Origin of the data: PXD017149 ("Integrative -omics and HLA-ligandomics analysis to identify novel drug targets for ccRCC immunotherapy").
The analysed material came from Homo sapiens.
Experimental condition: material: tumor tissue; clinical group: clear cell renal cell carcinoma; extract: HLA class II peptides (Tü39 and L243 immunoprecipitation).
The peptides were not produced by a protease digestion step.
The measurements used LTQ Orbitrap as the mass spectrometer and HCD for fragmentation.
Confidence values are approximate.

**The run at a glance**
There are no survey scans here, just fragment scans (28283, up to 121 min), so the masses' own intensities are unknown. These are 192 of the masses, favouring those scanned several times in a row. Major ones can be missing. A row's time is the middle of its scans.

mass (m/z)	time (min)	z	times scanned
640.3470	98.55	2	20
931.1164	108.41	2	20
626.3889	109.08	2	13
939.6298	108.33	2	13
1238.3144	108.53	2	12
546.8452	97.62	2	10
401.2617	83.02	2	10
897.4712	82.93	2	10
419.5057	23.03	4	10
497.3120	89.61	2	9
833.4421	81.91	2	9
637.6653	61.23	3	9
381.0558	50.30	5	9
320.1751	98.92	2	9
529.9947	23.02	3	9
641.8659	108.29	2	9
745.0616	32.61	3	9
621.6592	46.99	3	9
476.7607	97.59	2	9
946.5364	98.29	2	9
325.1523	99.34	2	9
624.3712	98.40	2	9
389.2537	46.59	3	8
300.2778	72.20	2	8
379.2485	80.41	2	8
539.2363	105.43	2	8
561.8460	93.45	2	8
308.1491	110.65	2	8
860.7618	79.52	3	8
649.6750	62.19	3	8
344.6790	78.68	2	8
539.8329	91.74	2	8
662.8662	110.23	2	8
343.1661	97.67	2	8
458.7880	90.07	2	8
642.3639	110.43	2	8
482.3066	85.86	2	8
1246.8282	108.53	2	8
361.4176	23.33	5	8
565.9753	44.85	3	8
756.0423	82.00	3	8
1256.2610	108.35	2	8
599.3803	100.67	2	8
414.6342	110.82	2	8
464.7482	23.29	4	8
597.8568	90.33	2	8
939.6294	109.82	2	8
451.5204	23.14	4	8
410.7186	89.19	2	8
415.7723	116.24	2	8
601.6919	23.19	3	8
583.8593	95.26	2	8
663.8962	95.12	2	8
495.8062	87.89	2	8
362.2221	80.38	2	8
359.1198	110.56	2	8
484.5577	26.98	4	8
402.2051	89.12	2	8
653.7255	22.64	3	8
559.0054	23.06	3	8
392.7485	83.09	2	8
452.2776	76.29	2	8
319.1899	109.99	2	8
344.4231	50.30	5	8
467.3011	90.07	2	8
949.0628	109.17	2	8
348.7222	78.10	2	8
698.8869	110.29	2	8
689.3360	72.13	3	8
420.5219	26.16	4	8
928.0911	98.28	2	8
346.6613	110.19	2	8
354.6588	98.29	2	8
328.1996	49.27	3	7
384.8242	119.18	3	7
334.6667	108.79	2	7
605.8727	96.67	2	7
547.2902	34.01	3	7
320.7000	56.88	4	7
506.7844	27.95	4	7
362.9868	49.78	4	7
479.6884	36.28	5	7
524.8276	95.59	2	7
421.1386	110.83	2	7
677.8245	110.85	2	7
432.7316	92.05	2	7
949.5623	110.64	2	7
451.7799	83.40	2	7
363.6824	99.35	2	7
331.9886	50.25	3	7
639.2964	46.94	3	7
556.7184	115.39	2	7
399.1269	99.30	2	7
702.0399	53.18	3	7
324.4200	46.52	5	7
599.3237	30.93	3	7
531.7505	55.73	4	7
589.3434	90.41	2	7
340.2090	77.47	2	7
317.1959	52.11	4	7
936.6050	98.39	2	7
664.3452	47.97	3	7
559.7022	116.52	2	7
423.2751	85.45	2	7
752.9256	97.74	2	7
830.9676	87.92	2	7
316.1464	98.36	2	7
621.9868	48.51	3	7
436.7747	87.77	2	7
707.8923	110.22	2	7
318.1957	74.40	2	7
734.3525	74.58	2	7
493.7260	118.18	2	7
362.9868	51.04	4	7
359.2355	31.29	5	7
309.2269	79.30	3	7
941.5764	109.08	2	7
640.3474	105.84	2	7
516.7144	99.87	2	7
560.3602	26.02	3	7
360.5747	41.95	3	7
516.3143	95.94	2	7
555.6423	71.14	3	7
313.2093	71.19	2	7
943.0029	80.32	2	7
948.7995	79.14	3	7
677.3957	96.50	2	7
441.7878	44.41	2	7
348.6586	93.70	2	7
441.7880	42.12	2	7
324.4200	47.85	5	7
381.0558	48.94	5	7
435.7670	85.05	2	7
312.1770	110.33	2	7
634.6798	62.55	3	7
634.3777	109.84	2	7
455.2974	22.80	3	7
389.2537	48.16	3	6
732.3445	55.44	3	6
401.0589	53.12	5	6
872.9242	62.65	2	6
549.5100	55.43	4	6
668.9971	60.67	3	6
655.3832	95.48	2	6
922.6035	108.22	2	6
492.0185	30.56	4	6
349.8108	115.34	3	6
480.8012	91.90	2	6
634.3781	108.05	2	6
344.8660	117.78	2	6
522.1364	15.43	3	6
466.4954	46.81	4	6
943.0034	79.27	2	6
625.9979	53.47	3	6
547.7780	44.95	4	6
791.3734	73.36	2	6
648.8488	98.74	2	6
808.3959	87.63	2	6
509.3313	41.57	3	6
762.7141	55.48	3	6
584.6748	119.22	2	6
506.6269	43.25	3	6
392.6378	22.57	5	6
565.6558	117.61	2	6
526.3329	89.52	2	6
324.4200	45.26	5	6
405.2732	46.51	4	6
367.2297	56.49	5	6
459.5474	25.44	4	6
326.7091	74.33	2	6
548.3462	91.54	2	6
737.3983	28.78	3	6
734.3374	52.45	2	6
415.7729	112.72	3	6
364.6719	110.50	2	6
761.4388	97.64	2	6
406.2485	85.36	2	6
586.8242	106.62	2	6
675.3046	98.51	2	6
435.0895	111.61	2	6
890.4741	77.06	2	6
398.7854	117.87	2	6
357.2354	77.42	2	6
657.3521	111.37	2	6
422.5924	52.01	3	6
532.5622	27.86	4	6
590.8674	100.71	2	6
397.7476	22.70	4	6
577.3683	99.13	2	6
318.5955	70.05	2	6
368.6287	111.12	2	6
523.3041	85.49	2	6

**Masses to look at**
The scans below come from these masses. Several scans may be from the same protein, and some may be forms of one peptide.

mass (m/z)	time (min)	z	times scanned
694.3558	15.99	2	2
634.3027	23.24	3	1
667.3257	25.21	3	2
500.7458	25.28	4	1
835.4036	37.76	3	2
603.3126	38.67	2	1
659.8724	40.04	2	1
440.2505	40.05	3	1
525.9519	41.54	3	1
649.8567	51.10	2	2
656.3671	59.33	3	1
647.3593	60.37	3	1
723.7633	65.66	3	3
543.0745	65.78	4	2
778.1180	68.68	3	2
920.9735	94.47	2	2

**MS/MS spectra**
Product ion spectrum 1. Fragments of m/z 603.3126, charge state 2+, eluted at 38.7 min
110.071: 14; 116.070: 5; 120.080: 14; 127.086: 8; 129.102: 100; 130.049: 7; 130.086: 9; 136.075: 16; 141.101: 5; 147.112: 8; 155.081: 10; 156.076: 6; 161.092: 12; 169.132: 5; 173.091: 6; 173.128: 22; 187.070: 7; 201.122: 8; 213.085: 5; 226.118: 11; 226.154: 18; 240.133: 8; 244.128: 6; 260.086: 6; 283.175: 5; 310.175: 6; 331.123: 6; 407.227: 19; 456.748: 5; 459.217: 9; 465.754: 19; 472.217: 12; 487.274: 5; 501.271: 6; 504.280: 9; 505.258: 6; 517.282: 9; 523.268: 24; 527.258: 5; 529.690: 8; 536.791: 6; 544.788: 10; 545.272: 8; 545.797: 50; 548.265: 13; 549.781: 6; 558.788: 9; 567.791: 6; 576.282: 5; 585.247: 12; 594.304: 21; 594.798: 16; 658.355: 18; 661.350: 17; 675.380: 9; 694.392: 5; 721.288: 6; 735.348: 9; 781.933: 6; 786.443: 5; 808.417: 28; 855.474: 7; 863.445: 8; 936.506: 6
Assigned peaks:
mz,ion
161.092,y2 +AA
548.265,y6
661.350,y7 +L
808.417,y8 +F
936.506,y9 +K
517.282,y10^2 +P
545.797,y11^2 +G
545.272,b5
658.355,b6 +L
786.443,b7 +K
465.754,b9^2 +SG
523.268,b10^2 +D
558.788,b11^2 +A
536.791,y11-H2O^2
527.258,b5-H2O
855.474,b8-H2O
456.748,b9-H2O^2
549.781,b11-H2O^2
594.304,precursor-H2O^2
594.798,precursor-NH3^2
260.086,SGD internal
283.175,GPK internal
331.123,SGDA internal
120.080,Imm-F
ID: DGPKFLKSGDAA
Confidence: 0.99

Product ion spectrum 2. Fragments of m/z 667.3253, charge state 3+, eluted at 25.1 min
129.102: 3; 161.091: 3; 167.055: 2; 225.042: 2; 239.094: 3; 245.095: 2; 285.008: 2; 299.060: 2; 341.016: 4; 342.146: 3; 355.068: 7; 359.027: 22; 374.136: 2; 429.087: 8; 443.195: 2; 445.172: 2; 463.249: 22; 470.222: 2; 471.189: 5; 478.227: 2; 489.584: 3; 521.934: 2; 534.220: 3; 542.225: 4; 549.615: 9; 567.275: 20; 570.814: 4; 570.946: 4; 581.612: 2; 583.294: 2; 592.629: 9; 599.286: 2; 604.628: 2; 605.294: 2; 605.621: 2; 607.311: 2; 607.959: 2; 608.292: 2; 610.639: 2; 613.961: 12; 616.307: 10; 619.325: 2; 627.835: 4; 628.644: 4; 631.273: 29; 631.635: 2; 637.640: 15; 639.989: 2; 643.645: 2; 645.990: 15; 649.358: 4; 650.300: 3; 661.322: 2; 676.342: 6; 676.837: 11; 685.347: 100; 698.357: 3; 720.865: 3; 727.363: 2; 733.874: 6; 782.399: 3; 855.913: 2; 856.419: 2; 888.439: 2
Assigned peaks:
mz,ion
161.091,y2 +AA
534.220,y5 +PM[Oxidation]E
631.273,y6 +P
463.249,b9^2
570.814,b11^2 +SK
627.835,b12^2 +N
685.347,b13^2 +D
733.874,b14^2 +P
782.399,b15^2 +P
855.913,b16^2 +M[Oxidation]
470.222,y5-CH4SO
567.275,y6-CH4SO
619.325,b12-NH3^2
676.342,b13-H2O^2
676.837,b13-NH3^2
645.990,precursor-CH4SO^3
661.322,precursor-H2O^3
245.095,PM[Oxidation] internal
342.146,PPM[Oxidation] internal
374.136,PM[Oxidation]E internal
445.172,PM[Oxidation]EA internal
471.189,PPM[Oxidation]E internal
542.225,PPM[Oxidation]EA internal
856.419,b16^2 iso1
ID: VRRGNVAGDSKNDPPM[Oxidation]EAA
Confidence: 0.90

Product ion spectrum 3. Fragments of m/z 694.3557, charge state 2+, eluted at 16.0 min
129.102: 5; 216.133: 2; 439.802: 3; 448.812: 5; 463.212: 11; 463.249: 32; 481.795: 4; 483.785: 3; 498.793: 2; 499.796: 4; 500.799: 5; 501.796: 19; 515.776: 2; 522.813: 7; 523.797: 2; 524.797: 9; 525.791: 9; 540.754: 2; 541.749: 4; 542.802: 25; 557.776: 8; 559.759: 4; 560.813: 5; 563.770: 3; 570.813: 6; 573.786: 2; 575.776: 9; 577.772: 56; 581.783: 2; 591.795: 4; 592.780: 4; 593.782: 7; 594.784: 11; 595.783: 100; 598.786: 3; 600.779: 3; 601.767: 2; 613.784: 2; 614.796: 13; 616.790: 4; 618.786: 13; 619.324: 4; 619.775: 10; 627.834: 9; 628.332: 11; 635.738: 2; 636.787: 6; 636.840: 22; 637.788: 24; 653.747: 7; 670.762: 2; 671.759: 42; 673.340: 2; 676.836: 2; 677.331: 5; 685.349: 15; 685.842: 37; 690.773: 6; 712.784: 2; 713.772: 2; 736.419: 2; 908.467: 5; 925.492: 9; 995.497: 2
Compared with scan 2, this peptide measures about 612.26 Da lighter. The peaks in common include that scan's b9^2, b11^2 and b12^2.
Assigned peaks:
mz,ion
463.212,y4
925.492,b9
463.249,b9^2
570.813,b11^2 +SK
627.834,b12^2 +N
736.419,b7-NH3
908.467,b9-NH3
995.497,b10-NH3
619.324,b12-NH3^2
685.349,precursor-H2O^2
685.842,precursor-NH3^2
628.332,b12^2 iso1
ID: VRRGNVAGDSKND
Confidence: 0.90

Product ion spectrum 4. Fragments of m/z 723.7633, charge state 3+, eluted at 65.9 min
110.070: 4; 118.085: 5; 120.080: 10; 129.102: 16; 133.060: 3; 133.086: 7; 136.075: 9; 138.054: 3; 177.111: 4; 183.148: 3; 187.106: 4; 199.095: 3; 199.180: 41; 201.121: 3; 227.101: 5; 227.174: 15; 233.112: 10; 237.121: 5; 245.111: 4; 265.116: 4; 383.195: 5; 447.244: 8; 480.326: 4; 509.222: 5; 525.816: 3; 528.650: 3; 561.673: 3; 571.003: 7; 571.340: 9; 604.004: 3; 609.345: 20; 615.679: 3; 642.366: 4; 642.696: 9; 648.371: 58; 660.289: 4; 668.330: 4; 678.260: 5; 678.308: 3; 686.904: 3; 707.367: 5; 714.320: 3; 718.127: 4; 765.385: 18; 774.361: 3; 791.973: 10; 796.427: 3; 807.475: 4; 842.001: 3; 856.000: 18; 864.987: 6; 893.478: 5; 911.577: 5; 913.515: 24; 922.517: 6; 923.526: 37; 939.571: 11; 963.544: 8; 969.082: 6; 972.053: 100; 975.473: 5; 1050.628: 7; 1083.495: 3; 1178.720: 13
Assigned peaks:
mz,ion
118.085,y1 +V
233.112,y2 +D
1050.628,y9
525.816,y9^2
1178.720,y10 +K
923.526,y16^2
972.053,y17^2 +P
648.371,y17^3
227.174,b2 +IL
969.082,b17^2
963.544,y17-NH3^2
199.180,a2
480.326,PLRL internal
668.330,PTRPTD internal
ID: ILPPTRPTDKPLRLPLQDV
Confidence: 0.90

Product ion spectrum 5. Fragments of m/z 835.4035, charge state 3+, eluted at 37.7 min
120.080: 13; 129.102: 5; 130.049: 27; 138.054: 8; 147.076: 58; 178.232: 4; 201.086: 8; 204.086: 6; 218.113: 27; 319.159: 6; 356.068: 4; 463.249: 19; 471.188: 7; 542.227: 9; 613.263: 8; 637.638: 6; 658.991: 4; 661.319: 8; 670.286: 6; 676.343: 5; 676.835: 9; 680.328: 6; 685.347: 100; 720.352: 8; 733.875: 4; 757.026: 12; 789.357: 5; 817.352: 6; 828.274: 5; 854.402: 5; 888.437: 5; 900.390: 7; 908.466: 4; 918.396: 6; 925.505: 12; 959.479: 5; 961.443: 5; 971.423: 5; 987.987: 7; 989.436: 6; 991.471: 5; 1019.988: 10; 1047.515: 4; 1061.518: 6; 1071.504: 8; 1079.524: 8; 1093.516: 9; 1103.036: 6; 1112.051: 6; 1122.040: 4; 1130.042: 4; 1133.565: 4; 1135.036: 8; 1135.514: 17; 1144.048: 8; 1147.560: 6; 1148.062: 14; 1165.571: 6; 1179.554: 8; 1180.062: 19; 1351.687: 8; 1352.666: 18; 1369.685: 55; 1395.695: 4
Against scan 2, this peptide measures about 504.23 Da heavier. The peaks in common include scan 2's b9^2, b13^2 and b14^2. Shifted by that mass: scan 2's y6 to 1135.514 (y11 here).
Assigned peaks:
mz,ion
147.076,y1 +Q
218.113,y2 +A
319.159,y3 +T
1135.514,y11
961.443,y19^2
925.505,b9
463.249,b9^2
1369.685,b13
685.347,b13^2
733.875,b14^2 +P
991.471,b19^2
1019.988,b20^2 +G
1093.516,b21^2 +F
1144.048,b22^2 +T
1179.554,b23^2 +A
130.049,y1-NH3
201.086,y2-NH3
1071.504,y11-CH4SO
120.080,b2-NH3^2
908.466,b9-NH3
1351.687,b13-H2O
1352.666,b13-NH3
676.343,b13-H2O^2
676.835,b13-NH3^2
1135.036,b22-H2O^2
471.188,PPM[Oxidation]E internal
542.227,PPM[Oxidation]EA internal
613.263,PPM[Oxidation]EAA internal
1180.062,b23^2 iso1
ID: VRRGNVAGDSKNDPPM[Oxidation]EAAGFTAQ
Confidence: 0.90

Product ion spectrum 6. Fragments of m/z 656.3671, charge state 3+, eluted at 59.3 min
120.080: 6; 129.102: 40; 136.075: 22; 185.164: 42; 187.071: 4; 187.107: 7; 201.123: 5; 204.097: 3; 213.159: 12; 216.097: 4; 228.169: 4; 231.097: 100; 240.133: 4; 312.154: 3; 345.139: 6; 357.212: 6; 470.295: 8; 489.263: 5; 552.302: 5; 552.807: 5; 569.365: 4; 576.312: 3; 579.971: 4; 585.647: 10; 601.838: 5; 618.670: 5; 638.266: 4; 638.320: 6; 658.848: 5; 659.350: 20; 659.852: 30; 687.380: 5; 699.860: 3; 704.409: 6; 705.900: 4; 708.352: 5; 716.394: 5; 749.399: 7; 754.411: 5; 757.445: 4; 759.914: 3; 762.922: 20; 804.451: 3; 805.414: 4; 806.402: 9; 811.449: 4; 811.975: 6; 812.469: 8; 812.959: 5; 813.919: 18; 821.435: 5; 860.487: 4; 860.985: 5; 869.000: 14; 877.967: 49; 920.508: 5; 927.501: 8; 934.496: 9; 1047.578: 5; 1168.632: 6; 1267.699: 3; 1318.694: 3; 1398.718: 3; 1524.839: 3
Assigned peaks:
mz,ion
231.097,y2 +PD
345.139,y3 +N
806.402,y7
934.496,y8 +K
1047.578,y9 +I
1398.718,y12 +STY
699.860,y12^2
749.399,y13^2 +V
813.919,y14^2 +E
877.967,y15^2 +K
585.647,y15^3
927.501,y16^2 +V
618.670,y16^3
213.159,b2 +IV
470.295,b4 +KE
569.365,b5 +V
757.445,b7 +ST
920.508,b8 +Y
811.975,b14^2
869.000,b15^2 +N
805.414,y14-NH3^2
860.487,b15-NH3^2
185.164,a2
187.107,VS internal
228.169,VK internal
357.212,VKE internal
136.075,Imm-Y
860.985,b15-NH3^2 iso1
ID: IVKEVSTYIKKIGYNPD
Confidence: 0.99

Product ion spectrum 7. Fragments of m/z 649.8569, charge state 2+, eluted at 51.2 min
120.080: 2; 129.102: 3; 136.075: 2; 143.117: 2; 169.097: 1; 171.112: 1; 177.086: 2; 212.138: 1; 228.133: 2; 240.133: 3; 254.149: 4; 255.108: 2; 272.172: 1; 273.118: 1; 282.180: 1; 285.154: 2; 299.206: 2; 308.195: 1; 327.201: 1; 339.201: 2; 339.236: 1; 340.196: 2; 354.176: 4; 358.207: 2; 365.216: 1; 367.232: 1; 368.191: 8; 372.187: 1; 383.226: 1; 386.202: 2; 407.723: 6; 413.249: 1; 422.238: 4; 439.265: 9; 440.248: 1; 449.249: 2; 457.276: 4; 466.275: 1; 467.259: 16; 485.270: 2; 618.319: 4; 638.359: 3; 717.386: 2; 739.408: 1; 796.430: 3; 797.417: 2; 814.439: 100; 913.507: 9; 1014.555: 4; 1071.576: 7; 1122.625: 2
Assigned peaks:
mz,ion
177.086,y2 +TG
618.319,y6
717.386,y7 +V
814.439,y8 +P
407.723,y8^2
913.507,y9 +V
1014.555,y10 +T
1071.576,y11 +G
228.133,b3 +GGI
285.154,b4 +G
386.202,b5 +T
485.270,b6 +V
1122.625,b12
796.430,y8-H2O
797.417,y8-NH3
368.191,b5-H2O
467.259,b6-H2O
358.207,a5
457.276,a6
143.117,GI-CO internal
171.112,GI internal
254.149,PVG internal
638.359,PVGRVE internal
ID: GGIGTVPVGRVETG
Confidence: 0.99

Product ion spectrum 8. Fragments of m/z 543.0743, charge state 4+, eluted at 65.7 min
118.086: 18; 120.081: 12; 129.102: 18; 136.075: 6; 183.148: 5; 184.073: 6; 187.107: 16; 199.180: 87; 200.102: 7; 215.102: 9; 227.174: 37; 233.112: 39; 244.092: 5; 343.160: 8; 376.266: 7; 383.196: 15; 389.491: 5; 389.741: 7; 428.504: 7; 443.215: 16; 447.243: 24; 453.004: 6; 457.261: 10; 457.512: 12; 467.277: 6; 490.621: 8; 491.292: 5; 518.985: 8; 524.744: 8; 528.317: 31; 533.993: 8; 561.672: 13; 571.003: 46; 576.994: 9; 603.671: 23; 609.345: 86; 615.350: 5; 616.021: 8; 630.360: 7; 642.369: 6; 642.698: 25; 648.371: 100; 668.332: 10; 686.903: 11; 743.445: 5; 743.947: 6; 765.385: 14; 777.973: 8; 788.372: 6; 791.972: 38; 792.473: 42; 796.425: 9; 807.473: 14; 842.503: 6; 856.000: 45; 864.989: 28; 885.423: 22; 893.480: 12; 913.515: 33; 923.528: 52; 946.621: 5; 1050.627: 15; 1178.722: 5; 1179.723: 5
The same neutral mass as scan 4, in a different charge state and at about the same time. Recurring here: that scan's b2, y1, y2, y9, y10, y16^2 and y17^3.
Assigned peaks:
mz,ion
118.086,y1 +V
233.112,y2 +D
1050.627,y9
1178.722,y10 +K
923.528,y16^2
616.021,y16^3
648.371,y17^3 +P
227.174,b2 +IL
743.445,b13^2
215.102,y2-H2O
343.160,y3-H2O
199.180,a2
668.332,PTRPTD internal
743.947,b13^2 iso1
1179.723,y10 iso1
ID: ILPPTRPTDKPLRLPLQDV
Confidence: 0.90

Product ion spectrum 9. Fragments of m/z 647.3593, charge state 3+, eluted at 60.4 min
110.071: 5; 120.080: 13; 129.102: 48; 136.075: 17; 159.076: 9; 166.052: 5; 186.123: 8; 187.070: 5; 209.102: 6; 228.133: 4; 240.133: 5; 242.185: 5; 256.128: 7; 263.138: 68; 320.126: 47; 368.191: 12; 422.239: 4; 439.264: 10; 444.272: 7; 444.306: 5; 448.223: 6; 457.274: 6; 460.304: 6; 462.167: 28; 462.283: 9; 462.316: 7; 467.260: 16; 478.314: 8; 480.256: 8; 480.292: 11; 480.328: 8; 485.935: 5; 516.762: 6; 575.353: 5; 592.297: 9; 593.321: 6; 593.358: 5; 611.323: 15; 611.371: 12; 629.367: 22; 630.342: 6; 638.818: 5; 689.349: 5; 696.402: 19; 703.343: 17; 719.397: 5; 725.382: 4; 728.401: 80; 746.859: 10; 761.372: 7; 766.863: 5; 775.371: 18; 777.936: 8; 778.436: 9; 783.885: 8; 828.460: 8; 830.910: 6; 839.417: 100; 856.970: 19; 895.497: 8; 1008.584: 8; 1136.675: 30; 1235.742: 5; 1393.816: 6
Assigned peaks:
mz,ion
166.052,y1 +M[Oxidation]
320.126,y3 +PG
448.223,y4 +K
630.342,y12^2
728.401,y14^2 +PV
777.936,y15^2 +V
828.460,y16^2 +T
856.970,y17^2 +G
228.133,b3 +GGI
159.076,y2-CH4SO
256.128,y3-CH4SO
593.321,y11-NH3^2
696.402,y14-CH4SO^2
719.397,y14-H2O^2
368.191,b5-H2O
467.260,b6-H2O
778.436,y15^2 iso1
ID: GGIGTVPVGRVETGVLKPGM[Oxidation]
Confidence: 0.90

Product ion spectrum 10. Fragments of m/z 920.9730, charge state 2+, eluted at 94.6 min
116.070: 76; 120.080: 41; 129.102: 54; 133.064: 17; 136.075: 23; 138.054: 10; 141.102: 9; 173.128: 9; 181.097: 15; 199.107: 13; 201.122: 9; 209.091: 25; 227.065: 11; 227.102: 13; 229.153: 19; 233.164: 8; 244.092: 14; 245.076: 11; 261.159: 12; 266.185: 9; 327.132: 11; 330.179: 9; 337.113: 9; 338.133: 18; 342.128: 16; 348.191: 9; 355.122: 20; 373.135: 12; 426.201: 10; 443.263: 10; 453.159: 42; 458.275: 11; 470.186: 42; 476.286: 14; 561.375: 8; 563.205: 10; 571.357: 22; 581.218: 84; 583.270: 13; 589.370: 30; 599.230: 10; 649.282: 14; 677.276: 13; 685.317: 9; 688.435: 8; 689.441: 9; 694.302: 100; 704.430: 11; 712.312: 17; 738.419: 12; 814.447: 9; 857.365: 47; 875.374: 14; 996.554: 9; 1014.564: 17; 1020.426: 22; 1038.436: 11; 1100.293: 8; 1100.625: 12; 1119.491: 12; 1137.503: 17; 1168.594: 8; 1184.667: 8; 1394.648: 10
Assigned peaks:
mz,ion
116.070,y1 +P
229.153,y2 +L
704.430,y6
227.102,b2 +EP
599.230,b5 +EDQ
712.312,b6 +L
875.374,b7 +Y
1038.436,b8 +Y
1137.503,b9 +V
209.091,b2-H2O
338.133,b3-H2O
453.159,b4-H2O
581.218,b5-H2O
694.302,b6-H2O
857.365,b7-H2O
1020.426,b8-H2O
1119.491,b9-H2O
1394.648,b11-H2O
199.107,a2
173.128,LS-CO internal
201.122,LS internal
227.065,ED-H2O internal
233.164,FL-CO internal
244.092,DQ internal
245.076,ED internal
261.159,FL internal
327.132,YY internal
330.179,FLS-H2O internal
342.128,PED internal
348.191,FLS internal
355.122,EDQ-H2O internal
373.135,EDQ internal
426.201,YYV internal
470.186,PEDQ internal
476.286,KFLS internal
583.270,PEDQL internal
120.080,Imm-F
136.075,Imm-Y
ID: EPEDQLYYVKFLSLP
Confidence: 0.99

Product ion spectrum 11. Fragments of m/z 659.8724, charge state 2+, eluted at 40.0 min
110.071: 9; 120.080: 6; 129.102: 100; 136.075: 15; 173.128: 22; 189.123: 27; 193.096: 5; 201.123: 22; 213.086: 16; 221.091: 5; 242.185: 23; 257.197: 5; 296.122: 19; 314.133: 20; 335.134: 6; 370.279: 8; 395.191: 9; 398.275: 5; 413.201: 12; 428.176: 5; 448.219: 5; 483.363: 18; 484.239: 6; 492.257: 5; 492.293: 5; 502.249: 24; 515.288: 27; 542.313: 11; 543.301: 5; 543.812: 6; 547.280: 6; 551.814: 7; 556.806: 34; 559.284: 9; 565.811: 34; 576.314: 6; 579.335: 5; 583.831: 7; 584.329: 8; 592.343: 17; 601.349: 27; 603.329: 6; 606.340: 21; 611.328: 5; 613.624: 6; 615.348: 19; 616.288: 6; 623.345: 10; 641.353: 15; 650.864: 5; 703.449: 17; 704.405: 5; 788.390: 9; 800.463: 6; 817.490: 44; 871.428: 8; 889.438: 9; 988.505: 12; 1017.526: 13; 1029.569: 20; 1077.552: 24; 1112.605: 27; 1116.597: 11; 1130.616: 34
Assigned peaks:
mz,ion
189.123,y2 +VA
502.249,y5 +PDT
616.288,y6 +N
1077.552,y10
603.329,y11^2 +K
242.185,b2 +IK
370.279,b3 +K
483.363,b4 +I
703.449,b6 +GY
817.490,b7 +N
1029.569,b9 +PD
515.288,b9^2
1130.616,b10 +T
565.811,b10^2
615.348,b11^2 +V
484.239,y5-H2O
800.463,b7-NH3
1112.605,b10-H2O
556.806,b10-H2O^2
606.340,b11-H2O^2
650.864,precursor-H2O^2
173.128,TV-CO internal
193.096,GY-CO internal
201.123,TV internal
213.086,PD internal
221.091,GY internal
257.197,KK internal
296.122,PDT-H2O internal
314.133,PDT internal
335.134,GYN internal
413.201,PDTV internal
428.176,NPDT internal
448.219,IGYN internal
136.075,Imm-Y
ID: IKKIGYNPDTVA
Confidence: 0.99

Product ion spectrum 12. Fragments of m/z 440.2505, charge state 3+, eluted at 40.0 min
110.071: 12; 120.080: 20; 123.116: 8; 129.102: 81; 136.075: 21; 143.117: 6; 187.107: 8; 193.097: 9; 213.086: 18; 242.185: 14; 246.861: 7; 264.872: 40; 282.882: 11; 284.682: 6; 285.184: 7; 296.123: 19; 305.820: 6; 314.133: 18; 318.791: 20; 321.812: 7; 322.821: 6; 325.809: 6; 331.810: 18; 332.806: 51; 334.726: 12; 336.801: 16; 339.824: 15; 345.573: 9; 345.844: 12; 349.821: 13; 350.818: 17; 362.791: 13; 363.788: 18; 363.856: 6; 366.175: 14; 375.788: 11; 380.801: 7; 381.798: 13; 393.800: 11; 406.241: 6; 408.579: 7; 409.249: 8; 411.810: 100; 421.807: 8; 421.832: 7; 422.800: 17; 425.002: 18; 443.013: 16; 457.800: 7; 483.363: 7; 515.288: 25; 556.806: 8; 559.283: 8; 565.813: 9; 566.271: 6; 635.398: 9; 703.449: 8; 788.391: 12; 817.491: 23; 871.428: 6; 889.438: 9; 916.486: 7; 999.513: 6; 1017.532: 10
Same neutral mass as scan 11, in a different charge state and at about the same time. Shared peaks include scan 11's b2, b4, b6, b7, b9^2 and b10^2.
Assigned peaks:
mz,ion
242.185,b2 +IK
483.363,b4 +KI
703.449,b6 +GY
817.491,b7 +N
409.249,b7^2
515.288,b9^2 +PD
565.813,b10^2 +T
556.806,b10-H2O^2
136.075,Imm-Y
ID: IKKIGYNPDTVA
Confidence: 0.90

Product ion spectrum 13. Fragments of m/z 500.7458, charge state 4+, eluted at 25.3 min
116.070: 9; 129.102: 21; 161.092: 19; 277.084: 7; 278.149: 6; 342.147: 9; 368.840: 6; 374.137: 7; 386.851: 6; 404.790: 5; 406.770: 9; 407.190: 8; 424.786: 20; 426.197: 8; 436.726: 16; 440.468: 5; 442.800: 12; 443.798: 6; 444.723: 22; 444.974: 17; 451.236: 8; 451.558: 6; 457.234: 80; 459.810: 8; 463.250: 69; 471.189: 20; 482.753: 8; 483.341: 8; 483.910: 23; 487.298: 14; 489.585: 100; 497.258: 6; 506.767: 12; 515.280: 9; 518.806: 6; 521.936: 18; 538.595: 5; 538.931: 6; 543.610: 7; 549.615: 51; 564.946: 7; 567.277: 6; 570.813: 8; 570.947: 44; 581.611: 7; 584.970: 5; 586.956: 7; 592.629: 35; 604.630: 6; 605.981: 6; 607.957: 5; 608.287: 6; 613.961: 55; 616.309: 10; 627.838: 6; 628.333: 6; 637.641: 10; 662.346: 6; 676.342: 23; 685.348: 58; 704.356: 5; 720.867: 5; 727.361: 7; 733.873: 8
The same neutral mass as scan 2, at another charge and at about the same time. Shared peaks include that scan's b9^2, b11^2, b12^2, b13^2, b14^2 and y2.
Assigned peaks:
mz,ion
161.092,y2 +AA
463.250,b9^2
506.767,b10^2 +S
570.813,b11^2 +K
627.838,b12^2 +N
685.348,b13^2 +D
457.234,b13^3
733.873,b14^2 +P
489.585,b14^3
521.936,b15^3 +P
570.947,b16^3 +M[Oxidation]
613.961,b17^3 +E
637.641,b18^3 +A
567.277,y6-CH4SO
676.342,b13-H2O^2
277.084,M[Oxidation]E internal
342.147,PPM[Oxidation] internal
374.137,PM[Oxidation]E internal
471.189,PPM[Oxidation]E internal
ID: VRRGNVAGDSKNDPPM[Oxidation]EAA
Confidence: 0.99

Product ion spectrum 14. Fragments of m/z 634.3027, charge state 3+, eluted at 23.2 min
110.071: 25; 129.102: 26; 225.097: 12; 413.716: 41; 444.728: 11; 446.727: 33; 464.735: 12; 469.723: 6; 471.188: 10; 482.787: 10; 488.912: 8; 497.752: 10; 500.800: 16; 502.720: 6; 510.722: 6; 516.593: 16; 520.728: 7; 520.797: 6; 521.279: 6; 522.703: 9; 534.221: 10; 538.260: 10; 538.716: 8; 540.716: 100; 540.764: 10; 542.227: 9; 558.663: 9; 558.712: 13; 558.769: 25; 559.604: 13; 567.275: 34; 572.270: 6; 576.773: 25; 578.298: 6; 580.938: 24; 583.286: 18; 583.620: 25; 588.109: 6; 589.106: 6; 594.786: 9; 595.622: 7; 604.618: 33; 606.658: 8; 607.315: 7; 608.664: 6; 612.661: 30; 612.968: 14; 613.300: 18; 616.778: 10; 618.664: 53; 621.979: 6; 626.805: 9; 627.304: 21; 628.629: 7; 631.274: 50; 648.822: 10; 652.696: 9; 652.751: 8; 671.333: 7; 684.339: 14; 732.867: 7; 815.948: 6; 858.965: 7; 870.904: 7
Relative to scan 2, the neutral mass is about 99.07 Da lighter. Shared peaks include that scan's y5 and y6. Shifted by that mass, divided by the ion's charge: scan 2's b9^2 to 413.716 (b8^2 here), b11^2 to 521.279 (b10^2 here), b12^2 to 578.298 (b11^2 here), b14^2 to 684.339 (b13^2 here), b15^2 to 732.867 (b14^2 here).
Assigned peaks:
mz,ion
534.221,y5
631.274,y6 +P
413.716,b8^2
521.279,b10^2 +SK
578.298,b11^2 +N
684.339,b13^2 +DP
732.867,b14^2 +P
870.904,b16^2 +M[Oxidation]E
567.275,y6-CH4SO
626.805,b12-H2O^2
627.304,b12-NH3^2
612.968,precursor-CH4SO^3
628.629,precursor-NH3^3
613.300,precursor-CH4SO^3 iso1
ID: RRGNVAGDSKNDPPM[Oxidation]EAA
Confidence: 0.90

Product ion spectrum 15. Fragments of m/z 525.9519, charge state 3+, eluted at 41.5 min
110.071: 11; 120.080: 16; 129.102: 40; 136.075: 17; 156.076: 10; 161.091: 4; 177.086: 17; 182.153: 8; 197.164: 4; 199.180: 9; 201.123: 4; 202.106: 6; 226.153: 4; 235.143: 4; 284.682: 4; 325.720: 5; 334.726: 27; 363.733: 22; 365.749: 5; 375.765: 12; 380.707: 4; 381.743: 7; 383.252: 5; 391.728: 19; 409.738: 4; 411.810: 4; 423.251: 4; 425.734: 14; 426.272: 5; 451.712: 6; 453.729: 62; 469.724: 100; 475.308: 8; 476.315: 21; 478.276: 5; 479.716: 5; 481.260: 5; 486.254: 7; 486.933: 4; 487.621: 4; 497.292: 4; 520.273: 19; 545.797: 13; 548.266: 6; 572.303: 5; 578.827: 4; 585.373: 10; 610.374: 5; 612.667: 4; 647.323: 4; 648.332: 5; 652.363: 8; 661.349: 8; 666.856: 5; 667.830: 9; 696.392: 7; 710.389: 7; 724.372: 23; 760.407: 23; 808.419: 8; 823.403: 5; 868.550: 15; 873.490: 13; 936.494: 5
Relative to scan 1, the neutral mass is about 370.22 Da heavier. Shared peaks include scan 1's y2, y6, y7, y8 and y11^2.
Assigned peaks:
mz,ion
161.091,y2 +AA
548.266,y6
661.349,y7 +L
808.419,y8 +F
545.797,y11^2 +GPK
667.830,y13^2 +ED
724.372,y14^2 +L
486.254,b4
520.273,precursor-NH3^3
120.080,Imm-F
ID: KLEDGPKFLKSGDAA
Confidence: 0.99

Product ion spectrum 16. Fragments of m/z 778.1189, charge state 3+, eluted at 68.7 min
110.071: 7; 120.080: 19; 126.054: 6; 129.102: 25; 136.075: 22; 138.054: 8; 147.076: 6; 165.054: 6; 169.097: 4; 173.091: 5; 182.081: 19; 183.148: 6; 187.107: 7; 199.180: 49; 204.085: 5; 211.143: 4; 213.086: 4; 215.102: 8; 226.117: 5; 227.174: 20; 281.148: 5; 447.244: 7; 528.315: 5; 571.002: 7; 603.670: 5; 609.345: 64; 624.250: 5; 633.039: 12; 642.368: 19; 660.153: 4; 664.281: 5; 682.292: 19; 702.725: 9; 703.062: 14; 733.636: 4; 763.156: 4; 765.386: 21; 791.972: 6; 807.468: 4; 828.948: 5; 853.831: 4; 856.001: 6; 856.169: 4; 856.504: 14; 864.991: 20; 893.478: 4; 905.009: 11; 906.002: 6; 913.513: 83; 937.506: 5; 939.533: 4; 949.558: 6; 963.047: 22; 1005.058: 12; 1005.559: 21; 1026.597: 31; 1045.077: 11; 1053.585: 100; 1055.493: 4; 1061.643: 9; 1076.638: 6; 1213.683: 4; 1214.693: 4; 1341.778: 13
Compared with scan 8, this peptide measures about 163.07 Da heavier. The peaks in common include that scan's b2. Moved by the same mass, divided by the ion's charge: scan 8's y1 to 281.148 (y2 here), y9 to 1213.683 (y10 here), y10 to 1341.778 (y11 here), y16^2 to 1005.058 (y17^2 here), y17^3 to 702.725 (y18^3 here).
Assigned peaks:
mz,ion
182.081,y1 +Y
281.148,y2 +V
1213.683,y10
1341.778,y11 +K
906.002,y15^2
1005.058,y17^2 +PT
1053.585,y18^2 +P
702.725,y18^3
227.174,b2 +IL
1026.597,b18^2
1045.077,y18-NH3^2
199.180,a2
136.075,Imm-Y
703.062,y18^3 iso1
1005.559,y17^2 iso1
1214.693,y10 iso1
ID: ILPPTRPTDKPLRLPLQDVY
Confidence: 0.90

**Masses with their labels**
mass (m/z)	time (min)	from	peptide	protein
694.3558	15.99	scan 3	VRRGNVAGDSKND	EEF1A1 (or a close relative)
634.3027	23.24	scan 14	RRGNVAGDSKNDPPM[Oxidation]EAA	EEF1A1 (or a close relative)
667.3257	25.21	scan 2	VRRGNVAGDSKNDPPM[Oxidation]EAA	EEF1A1 (or a close relative)
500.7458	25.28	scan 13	VRRGNVAGDSKNDPPM[Oxidation]EAA	EEF1A1 (or a close relative)
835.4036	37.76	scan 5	VRRGNVAGDSKNDPPM[Oxidation]EAAGFTAQ	EEF1A1 (or a close relative)
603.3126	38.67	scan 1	DGPKFLKSGDAA	EEF1A1 (or a close relative)
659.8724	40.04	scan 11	IKKIGYNPDTVA	EEF1A1 (or a close relative)
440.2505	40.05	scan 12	IKKIGYNPDTVA	EEF1A1 (or a close relative)
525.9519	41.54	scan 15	KLEDGPKFLKSGDAA	EEF1A1 (or a close relative)
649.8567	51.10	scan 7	GGIGTVPVGRVETG	EEF1A1 (or a close relative)
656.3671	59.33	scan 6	IVKEVSTYIKKIGYNPD	EEF1A1 (or a close relative)
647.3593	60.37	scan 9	GGIGTVPVGRVETGVLKPGM[Oxidation]	EEF1A1 (or a close relative)
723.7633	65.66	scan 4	ILPPTRPTDKPLRLPLQDV	EEF1A1 (or a close relative)
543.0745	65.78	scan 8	ILPPTRPTDKPLRLPLQDV	EEF1A1 (or a close relative)
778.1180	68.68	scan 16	ILPPTRPTDKPLRLPLQDVY	EEF1A1 (or a close relative)
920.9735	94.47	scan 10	EPEDQLYYVKFLSLP	CPVL

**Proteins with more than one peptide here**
- Scans 1, 2, 3, 4, 5, 6, 7, 8, 9, 11, 12, 13, 14, 15 and 16: 12 peptides of Elongation factor 1-alpha 1 (EEF1A1, P68104). These scans cover residues 170-189, 235-254, 257-276, 320-343 and 386-400 of its 462 residues. Each could also come from a close relative.